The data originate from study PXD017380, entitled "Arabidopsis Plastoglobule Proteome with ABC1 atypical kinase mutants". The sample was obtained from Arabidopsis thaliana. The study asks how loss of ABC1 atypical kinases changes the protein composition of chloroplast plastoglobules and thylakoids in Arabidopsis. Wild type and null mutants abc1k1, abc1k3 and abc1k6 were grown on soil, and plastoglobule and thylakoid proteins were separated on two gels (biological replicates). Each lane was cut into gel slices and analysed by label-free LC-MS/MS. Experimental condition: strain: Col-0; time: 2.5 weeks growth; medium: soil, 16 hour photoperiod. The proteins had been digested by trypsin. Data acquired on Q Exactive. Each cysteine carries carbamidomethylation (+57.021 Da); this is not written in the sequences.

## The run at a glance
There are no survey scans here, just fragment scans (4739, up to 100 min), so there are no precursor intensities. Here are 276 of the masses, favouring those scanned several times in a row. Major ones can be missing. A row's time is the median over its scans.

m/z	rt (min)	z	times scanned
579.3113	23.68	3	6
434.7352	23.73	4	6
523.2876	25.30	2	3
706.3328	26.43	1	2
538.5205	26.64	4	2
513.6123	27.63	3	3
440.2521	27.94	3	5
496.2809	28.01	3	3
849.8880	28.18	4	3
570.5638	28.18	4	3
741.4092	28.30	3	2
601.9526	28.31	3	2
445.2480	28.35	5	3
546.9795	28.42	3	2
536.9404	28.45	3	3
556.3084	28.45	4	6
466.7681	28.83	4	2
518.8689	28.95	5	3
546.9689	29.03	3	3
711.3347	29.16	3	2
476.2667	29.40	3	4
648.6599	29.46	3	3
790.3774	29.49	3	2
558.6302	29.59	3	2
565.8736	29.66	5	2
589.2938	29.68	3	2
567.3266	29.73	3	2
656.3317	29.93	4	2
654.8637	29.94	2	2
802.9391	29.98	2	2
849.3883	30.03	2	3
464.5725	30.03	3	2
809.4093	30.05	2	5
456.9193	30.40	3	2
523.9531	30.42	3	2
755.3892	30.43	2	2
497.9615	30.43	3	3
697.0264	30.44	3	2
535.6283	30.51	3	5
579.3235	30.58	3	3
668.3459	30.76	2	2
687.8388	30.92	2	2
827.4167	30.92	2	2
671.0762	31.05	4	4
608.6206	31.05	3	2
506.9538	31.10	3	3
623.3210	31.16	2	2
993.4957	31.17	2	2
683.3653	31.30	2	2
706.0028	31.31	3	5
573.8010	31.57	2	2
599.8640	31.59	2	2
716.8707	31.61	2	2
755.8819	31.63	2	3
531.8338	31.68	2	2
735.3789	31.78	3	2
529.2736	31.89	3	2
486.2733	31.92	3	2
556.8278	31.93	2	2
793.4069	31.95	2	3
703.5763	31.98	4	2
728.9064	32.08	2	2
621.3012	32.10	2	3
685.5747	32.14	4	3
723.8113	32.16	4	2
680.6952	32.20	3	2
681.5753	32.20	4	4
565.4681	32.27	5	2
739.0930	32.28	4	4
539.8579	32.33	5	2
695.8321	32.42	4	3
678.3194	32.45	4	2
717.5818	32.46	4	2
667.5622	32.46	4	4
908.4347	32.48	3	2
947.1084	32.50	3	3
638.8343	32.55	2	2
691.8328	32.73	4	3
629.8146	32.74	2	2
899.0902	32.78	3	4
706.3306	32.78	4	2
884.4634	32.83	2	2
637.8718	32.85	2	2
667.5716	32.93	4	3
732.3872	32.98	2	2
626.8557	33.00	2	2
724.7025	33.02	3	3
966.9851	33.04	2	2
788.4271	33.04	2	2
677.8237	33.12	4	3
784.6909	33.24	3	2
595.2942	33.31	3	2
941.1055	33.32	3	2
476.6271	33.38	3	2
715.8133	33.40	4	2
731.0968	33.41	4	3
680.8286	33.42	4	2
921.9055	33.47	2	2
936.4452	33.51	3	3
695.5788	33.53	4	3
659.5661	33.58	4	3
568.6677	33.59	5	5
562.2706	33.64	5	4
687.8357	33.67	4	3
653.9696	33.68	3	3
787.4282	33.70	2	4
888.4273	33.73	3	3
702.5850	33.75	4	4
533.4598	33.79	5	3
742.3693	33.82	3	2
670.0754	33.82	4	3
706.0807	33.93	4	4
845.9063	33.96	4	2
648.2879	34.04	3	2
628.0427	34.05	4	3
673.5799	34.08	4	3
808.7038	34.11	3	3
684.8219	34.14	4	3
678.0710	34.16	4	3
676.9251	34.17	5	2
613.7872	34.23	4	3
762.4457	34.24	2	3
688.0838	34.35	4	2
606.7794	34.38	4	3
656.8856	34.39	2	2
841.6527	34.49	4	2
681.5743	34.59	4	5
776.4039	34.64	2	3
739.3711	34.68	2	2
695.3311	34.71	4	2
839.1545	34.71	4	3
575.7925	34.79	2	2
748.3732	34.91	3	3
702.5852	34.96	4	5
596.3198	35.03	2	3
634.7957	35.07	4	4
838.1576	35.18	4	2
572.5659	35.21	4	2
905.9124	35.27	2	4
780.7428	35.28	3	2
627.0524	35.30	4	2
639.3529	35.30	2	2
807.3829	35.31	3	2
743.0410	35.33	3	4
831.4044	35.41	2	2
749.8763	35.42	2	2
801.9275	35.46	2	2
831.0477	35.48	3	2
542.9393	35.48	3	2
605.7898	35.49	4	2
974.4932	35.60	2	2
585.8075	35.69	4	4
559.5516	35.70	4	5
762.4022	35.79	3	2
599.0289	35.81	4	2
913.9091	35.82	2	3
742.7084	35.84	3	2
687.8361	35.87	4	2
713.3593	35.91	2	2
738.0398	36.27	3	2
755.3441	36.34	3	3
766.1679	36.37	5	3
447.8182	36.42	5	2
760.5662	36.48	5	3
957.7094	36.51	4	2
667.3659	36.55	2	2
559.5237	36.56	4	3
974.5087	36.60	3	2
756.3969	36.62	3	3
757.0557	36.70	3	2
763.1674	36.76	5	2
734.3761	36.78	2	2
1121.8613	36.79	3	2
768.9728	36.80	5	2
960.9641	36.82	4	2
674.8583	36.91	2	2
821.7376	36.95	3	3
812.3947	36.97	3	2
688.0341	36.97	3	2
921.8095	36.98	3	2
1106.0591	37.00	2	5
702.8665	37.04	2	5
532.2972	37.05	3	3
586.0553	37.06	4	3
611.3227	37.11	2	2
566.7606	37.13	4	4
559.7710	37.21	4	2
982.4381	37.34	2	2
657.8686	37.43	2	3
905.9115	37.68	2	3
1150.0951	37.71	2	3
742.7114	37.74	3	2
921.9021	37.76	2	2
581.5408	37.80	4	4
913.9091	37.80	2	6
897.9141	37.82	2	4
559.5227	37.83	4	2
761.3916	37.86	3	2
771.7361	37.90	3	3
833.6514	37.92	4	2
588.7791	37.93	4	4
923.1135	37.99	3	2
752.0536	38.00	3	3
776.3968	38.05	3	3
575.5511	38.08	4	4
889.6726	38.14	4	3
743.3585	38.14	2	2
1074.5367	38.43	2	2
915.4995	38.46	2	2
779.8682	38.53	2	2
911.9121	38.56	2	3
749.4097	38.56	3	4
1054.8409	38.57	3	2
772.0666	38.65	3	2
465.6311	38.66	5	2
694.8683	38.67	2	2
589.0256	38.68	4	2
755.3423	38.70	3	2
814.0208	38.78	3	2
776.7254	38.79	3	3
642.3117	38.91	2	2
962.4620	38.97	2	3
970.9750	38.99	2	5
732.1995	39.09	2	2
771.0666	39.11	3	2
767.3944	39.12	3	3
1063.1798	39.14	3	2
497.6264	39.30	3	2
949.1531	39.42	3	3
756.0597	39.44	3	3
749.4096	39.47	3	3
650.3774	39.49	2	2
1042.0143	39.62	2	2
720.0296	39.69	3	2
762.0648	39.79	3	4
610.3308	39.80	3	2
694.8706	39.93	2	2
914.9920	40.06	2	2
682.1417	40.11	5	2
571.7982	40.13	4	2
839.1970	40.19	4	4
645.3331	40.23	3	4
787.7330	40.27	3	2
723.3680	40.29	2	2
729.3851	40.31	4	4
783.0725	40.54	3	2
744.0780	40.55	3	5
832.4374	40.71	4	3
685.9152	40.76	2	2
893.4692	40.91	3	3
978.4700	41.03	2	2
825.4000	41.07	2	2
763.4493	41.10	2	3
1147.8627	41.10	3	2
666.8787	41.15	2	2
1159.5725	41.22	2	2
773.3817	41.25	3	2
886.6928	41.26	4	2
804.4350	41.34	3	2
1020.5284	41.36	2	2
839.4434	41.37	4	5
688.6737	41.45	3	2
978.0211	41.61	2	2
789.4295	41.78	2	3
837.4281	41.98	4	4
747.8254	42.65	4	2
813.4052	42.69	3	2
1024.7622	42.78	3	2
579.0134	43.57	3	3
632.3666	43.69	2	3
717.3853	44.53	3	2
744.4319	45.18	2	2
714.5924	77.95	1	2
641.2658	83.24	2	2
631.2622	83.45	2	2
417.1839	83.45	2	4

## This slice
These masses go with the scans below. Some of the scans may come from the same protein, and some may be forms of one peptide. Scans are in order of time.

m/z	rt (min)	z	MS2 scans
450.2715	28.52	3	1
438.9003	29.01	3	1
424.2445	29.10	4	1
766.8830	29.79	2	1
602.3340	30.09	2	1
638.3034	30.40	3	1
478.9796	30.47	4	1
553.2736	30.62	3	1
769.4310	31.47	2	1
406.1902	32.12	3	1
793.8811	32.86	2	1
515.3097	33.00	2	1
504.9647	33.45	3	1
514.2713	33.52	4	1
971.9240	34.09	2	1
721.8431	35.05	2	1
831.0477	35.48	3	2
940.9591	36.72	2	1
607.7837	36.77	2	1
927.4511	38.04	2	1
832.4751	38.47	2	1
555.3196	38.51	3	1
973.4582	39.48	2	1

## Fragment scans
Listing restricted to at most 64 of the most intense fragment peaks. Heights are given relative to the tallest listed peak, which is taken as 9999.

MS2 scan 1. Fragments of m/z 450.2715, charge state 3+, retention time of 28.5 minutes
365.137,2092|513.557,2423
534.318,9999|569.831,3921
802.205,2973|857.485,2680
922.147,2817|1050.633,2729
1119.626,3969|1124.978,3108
Marked peaks:
- y10²⁺, 534.318
- y11²⁺, 569.831
- y8, 857.485
Suggested sequence: IPAPLDTAGKPLR
Certainty: 90%

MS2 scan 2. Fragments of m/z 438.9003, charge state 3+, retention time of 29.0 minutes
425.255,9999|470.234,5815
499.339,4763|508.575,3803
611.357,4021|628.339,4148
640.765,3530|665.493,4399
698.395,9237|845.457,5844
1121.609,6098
Marked peaks:
- y3, 425.255
- b5, 470.234
- y5, 611.357
- y6, 698.395
- y7, 845.457
Suggested sequence: PSSPTFSSVIHR
Certainty: 85%
Alternative assignments: anything else (15%)

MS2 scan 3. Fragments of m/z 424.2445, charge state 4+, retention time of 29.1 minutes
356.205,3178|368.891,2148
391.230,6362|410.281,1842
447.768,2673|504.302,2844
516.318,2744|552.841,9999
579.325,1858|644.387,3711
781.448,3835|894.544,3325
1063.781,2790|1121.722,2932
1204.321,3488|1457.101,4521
Marked peaks:
- y9³⁺, 368.891
- y6²⁺, 391.230
- y7²⁺, 447.768
- y8²⁺, 504.302
- y4, 516.318
- y9²⁺, 552.841
- y5, 644.387
- y6, 781.448
- y7, 894.544
Suggested sequence: NLQYAPLLHQVNKR
Certainty: 90%

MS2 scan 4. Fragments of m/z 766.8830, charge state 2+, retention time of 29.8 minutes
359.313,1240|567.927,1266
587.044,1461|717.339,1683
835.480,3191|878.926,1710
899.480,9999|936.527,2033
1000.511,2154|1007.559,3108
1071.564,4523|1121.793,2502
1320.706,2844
Marked peaks:
- y9-CH4SO, 835.480
- y9, 899.480
- y10-CH4SO, 936.527
- y10, 1000.511
- y11-CH4SO, 1007.559
- y11, 1071.564
Suggested sequence: SGPGYATPLAAM[Oxidation]AGPR
Certainty: 60%
Alternative assignments: anything else (40%)

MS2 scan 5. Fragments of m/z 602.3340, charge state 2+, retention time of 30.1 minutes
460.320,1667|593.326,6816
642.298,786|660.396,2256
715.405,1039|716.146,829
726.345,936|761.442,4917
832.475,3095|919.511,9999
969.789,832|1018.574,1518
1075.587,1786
Marked peaks:
- y4, 460.320
- parent-H2O²⁺, 593.326
- y6, 660.396
- b8-H2O, 726.345
- y7, 761.442
- y8, 832.475
- y9, 919.511
- y10, 1018.574
- y11, 1075.587
Suggested sequence: QGVSATAELSIK
Certainty: 99%

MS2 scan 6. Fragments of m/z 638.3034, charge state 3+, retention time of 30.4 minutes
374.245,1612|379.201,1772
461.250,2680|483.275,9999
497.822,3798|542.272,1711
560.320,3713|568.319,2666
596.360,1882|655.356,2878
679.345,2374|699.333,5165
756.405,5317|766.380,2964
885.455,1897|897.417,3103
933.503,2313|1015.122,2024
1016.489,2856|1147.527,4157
Marked peaks:
- y4, 374.245
- y6, 568.319
- y7, 655.356
- y13²⁺, 699.333
- y8, 756.405
- b7, 766.380
- y9, 885.455
- b8, 897.417
- y10, 1016.489
- y11, 1147.527
Suggested sequence: DGIETHLMMETSGHGAVK
Certainty: 90%

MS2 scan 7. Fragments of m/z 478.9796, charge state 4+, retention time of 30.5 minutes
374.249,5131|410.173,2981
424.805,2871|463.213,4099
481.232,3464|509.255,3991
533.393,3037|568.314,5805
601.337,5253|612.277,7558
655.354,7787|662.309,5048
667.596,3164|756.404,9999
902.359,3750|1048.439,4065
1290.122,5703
The same neutral mass as scan 6, at another charge and at about the same time. The peaks in common include scan 6's y6, y7 and y8.
Marked peaks:
- y6, 568.314
- y7, 655.354
- y8, 756.404
Suggested sequence: DGIETHLMMETSGHGAVK
Certainty: 60%
Alternative assignments: anything else (40%)

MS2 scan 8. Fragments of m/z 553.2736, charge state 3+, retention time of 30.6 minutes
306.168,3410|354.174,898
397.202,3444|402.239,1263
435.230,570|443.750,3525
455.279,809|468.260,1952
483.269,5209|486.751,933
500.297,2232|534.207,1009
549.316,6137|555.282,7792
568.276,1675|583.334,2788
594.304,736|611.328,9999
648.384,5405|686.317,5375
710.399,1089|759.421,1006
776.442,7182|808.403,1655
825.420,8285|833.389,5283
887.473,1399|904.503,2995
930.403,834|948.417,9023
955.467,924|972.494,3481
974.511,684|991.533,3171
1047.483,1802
Marked peaks:
- b5²⁺, 306.168
- b4, 483.269
- b8²⁺, 486.751
- y5, 555.282
- internal PQQVD, 568.276
- a5, 583.334
- b5-NH3, 594.304
- b5, 611.328
- y6, 686.317
- b6, 710.399
- b7-NH3, 808.403
- b7, 825.420
- y7, 833.389
- y8-H2O, 930.403
- y8, 948.417
- b8-NH3, 955.467
- b8, 972.494
- y9, 1047.483
Suggested sequence: TRPQQVDFMSAYSK
Certainty: 99%

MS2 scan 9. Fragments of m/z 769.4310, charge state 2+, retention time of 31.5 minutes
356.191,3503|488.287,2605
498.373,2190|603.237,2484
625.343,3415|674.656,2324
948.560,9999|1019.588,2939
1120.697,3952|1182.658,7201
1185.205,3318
Marked peaks:
- b3, 356.191
- y4, 488.287
- y5, 625.343
- y8, 948.560
- y9, 1019.588
- y10, 1182.658
Suggested sequence: NLQYAPLLHQVNK
Certainty: 90%

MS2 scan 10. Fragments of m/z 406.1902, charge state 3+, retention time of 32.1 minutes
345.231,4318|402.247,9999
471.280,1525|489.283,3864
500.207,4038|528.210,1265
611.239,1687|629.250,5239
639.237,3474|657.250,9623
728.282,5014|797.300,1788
Marked peaks:
- y3, 345.231
- y4, 402.247
- y5-H2O, 471.280
- y5, 489.283
- b4, 528.210
- b5-H2O, 639.237
- b5, 657.250
- b6, 728.282
- b7-H2O, 797.300
Suggested sequence: DQFLEASGVAR plus an aluminium ion in place of three protons (+23.958 Da), site not determined
Certainty: 90%

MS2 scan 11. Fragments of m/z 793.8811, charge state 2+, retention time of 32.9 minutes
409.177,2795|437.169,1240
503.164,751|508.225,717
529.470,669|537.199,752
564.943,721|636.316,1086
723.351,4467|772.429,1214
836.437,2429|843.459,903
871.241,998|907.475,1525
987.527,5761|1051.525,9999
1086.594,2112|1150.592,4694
Marked peaks:
- b4, 437.169
- y5, 636.316
- y6, 723.351
- y7, 836.437
- y8, 907.475
- y10-CH4SO, 987.527
- y10, 1051.525
- y11-CH4SO, 1086.594
- y11, 1150.592
Suggested sequence: DTGYVGSALSSNM[Oxidation]IR
Certainty: 90%

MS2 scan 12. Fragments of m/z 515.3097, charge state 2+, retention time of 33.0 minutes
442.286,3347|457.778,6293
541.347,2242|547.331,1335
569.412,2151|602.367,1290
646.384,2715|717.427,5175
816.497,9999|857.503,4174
Marked peaks:
- y5, 547.331
- y6, 646.384
- y7, 717.427
- y8, 816.497
Suggested sequence: NVVAVGVFPK
Certainty: 90%

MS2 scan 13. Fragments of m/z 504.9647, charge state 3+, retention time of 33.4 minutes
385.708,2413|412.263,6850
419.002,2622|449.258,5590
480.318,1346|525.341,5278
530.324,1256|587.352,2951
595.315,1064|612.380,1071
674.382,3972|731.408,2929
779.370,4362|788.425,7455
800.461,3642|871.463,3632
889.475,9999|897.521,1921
Marked peaks:
- y9-H2O²⁺, 385.708
- b4, 412.263
- b5, 525.341
- y5, 530.324
- y6, 587.352
- y7, 674.382
- y8, 731.408
- y9, 788.425
- y10-H2O, 871.463
- y10, 889.475
Suggested sequence: LAVQLVTGGSGVNAVK
Certainty: 99%

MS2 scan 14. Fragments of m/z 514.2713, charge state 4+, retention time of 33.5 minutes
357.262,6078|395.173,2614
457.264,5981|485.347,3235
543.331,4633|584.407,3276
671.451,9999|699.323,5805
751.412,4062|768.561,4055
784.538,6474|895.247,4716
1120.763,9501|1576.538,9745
Marked peaks:
- y4, 485.347
- y5, 584.407
- y6, 671.451
- y7, 784.538
Suggested sequence: NSDDTWSHEVVISVKPLK
Certainty: 60%
Alternative assignments: anything else (40%)

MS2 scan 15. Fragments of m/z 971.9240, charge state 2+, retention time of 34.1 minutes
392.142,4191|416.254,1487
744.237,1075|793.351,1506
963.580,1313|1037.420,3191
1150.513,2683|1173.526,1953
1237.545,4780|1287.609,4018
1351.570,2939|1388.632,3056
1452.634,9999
Marked peaks:
- b3, 392.142
- y3, 416.254
- b7, 793.351
- y8, 1037.420
- y9, 1150.513
- y10, 1237.545
- y11, 1351.570
- y12-CH4SO, 1388.632
- y12, 1452.634
Suggested sequence: FDEVTNSLDEDM[Oxidation]DQIR
Certainty: 90%

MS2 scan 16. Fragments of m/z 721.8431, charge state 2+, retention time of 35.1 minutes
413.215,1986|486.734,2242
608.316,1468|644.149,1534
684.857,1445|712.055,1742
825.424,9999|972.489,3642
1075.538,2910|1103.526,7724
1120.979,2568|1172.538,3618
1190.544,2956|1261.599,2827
Marked peaks:
- b7²⁺, 413.215
- b7, 825.424
- b8, 972.489
- a9, 1075.538
- b9, 1103.526
- b10-H2O, 1172.538
- b11, 1261.599
Suggested sequence: TRPQQVDFMSAY
Certainty: 90%

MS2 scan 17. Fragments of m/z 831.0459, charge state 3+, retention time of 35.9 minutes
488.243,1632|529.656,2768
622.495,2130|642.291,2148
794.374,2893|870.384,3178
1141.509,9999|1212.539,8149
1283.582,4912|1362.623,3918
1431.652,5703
Marked peaks:
- y11²⁺, 642.291
- y6, 870.384
- y9, 1141.509
- y10, 1212.539
- y11, 1283.582
Suggested sequence: EGTSNTSVEGVFAAGDVQDHEWR
Certainty: 60%
Alternative assignments: anything else (40%)

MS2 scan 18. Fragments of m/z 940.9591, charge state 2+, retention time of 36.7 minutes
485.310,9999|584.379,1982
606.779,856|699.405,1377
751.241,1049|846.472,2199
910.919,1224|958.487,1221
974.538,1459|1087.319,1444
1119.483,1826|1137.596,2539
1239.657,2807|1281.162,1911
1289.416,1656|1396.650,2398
Marked peaks:
- y4, 485.310
- y5, 584.379
- y6, 699.405
- y7, 846.472
- y8, 974.538
- y9, 1137.596
Suggested sequence: AVGEDGNTYQFDVPQIK
Certainty: 90%

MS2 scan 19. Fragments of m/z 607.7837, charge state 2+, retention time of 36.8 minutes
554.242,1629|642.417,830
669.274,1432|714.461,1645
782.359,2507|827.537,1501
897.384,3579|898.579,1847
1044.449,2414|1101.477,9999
Marked peaks:
- y4, 554.242
- y5, 669.274
- y6, 782.359
- y7, 897.384
- y8, 1044.449
- y9, 1101.477
Suggested sequence: IGFDLDYDEK
Certainty: 99%

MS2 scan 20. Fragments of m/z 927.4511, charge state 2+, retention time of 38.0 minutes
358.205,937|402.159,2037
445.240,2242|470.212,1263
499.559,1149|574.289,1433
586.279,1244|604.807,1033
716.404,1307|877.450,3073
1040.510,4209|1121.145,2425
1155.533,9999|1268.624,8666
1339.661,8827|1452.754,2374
Marked peaks:
- y3, 358.205
- b4, 402.159
- y4, 445.240
- y5, 574.289
- b6, 586.279
- y8, 877.450
- y9, 1040.510
- y10, 1155.533
- y11, 1268.624
- y12, 1339.661
- y13, 1452.754
Suggested sequence: SNAELALDYGFVESNPK
Certainty: 99%

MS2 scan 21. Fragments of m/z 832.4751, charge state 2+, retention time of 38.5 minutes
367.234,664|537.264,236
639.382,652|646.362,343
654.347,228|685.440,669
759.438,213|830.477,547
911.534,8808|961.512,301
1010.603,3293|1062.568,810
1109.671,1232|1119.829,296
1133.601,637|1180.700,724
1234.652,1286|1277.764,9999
Marked peaks:
- internal PAVV, 367.234
- b6-H2O, 537.264
- y13²⁺, 639.382
- b7, 654.347
- y7, 685.440
- y9, 911.534
- y10, 1010.603
- y11, 1109.671
- y12, 1180.700
- y13, 1277.764
Suggested sequence: SVAEPAVVPEGLGLVAR
Certainty: 90%
Probable co-eluting peptide: EAVQTATMALSLAEAR/2 at m/z 831.43, with y7 759.438, y8 830.477, y9 961.512, y10 1062.568, y11 1133.601, y12 1234.652

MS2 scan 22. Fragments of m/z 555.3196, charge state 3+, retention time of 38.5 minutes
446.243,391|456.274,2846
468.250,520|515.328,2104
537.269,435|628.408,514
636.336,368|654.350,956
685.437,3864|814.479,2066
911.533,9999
Same neutral mass as scan 21, in a different charge state and at about the same time. Recurring here: scan 21's b7, y7 and y9.
Marked peaks:
- y9²⁺, 456.274
- y5, 515.328
- b6-H2O, 537.269
- y6, 628.408
- b7-H2O, 636.336
- b7, 654.350
- y7, 685.437
- y8, 814.479
- y9, 911.533
Suggested sequence: SVAEPAVVPEGLGLVAR
Certainty: 90%

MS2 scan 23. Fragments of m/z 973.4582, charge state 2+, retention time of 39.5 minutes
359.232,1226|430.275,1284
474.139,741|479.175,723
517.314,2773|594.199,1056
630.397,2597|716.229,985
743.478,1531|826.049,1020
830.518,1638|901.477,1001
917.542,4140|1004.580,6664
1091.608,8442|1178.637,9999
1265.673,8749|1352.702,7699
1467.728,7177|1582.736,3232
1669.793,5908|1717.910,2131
Marked peaks:
- y4, 430.275
- b4, 479.175
- y5, 517.314
- b5, 594.199
- y6, 630.397
- y7, 743.478
- y8, 830.518
- y9, 917.542
- y10, 1004.580
- y11, 1091.608
- y12, 1178.637
- y13, 1265.673
- y14, 1352.702
- y15, 1467.728
- y16, 1582.736
- y17, 1669.793
Suggested sequence: FESDDSSSSSSSLLSALAR
Certainty: 99%

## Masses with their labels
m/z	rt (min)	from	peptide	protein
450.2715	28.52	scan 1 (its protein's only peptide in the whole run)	IPAPLDTAGKPLR	At5g08650 (rests on one peptide)
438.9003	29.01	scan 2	PSSPTFSSVIHR	SBP2
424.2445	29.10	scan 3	NLQYAPLLHQVNKR	SET domain-containing protein (A0A654ECW4)
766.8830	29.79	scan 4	SGPGYATPLAAM[Oxidation]AGPR (uncertain)	SBP2, if the peptide is right
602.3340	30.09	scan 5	QGVSATAELSIK	SET domain-containing protein (A0A654ECW4)
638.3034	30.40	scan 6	DGIETHLMMETSGHGAVK	phosphoglucomutase (alpha-D-glucose-1,6-bisphosphate-dependent) (A0A7G2E3S3)
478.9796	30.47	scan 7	DGIETHLMMETSGHGAVK (uncertain)	phosphoglucomutase (alpha-D-glucose-1,6-bisphosphate-dependent) (A0A7G2E3S3), if the peptide is right
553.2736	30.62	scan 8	TRPQQVDFMSAYSK	phosphoglucomutase (alpha-D-glucose-1,6-bisphosphate-dependent) (A0A7G2E3S3)
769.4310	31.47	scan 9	NLQYAPLLHQVNK	SET domain-containing protein (A0A654ECW4)
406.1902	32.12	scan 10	DQFLEASGVAR and an aluminium ion in place of three protons (+23.958 Da), position not fixed by the fragments	phosphoglucomutase (alpha-D-glucose-1,6-bisphosphate-dependent) (A0A7G2E3S3)
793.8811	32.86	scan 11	DTGYVGSALSSNM[Oxidation]IR	SBP2
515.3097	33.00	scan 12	NVVAVGVFPK	PDIL1-2
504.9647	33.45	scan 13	LAVQLVTGGSGVNAVK	PGDH3
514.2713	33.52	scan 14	NSDDTWSHEVVISVKPLK (uncertain)	SBP2, if the peptide is right
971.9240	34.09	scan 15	FDEVTNSLDEDM[Oxidation]DQIR	phosphoglucomutase (alpha-D-glucose-1,6-bisphosphate-dependent) (A0A7G2E3S3)
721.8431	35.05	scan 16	TRPQQVDFMSAY	phosphoglucomutase (alpha-D-glucose-1,6-bisphosphate-dependent) (A0A7G2E3S3)
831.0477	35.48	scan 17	EGTSNTSVEGVFAAGDVQDHEWR (uncertain)	NTRC, if the peptide is right
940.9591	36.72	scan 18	AVGEDGNTYQFDVPQIK	SBP2
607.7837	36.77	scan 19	IGFDLDYDEK	CLPC1
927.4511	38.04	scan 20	SNAELALDYGFVESNPK	LSMT-L
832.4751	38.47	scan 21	SVAEPAVVPEGLGLVAR	LSMT-L
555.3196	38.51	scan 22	SVAEPAVVPEGLGLVAR	LSMT-L
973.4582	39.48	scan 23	FESDDSSSSSSSLLSALAR	SET domain-containing protein (A0A654ECW4)

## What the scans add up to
- Scans 2, 11 and 18: 3 peptides of Selenium-binding protein 2 (SBP2, Q93WN0). These scans cover residues 65-76, 277-291 and 378-394 of its 487 residues. Scans 4 and 14 may belong here too.
- Scans 3, 5, 9 and 23: 4 peptides of SET domain-containing protein (AN1_LOCUS2610, A0A654ECW4). These scans cover residues 86-104, 154-167 and 433-444 of its 476 residues.
- Scans 6, 8, 10, 15 and 16: 5 peptides of phosphoglucomutase (alpha-D-glucose-1,6-bisphosphate-dependent) (AT9943_LOCUS5174, A0A7G2E3S3). These scans cover residues 224-239, 397-410, 582-599 and 758-768 of its 783 residues. Scan 7 may belong here too.
- Scans 20, 21 and 22: 2 peptides of [Fructose-bisphosphate aldolase]-lysine N-methyltransferase, chloroplastic (LSMT-L, Q9XI84). These scans cover residues 66-82 and 286-302 of its 482 residues.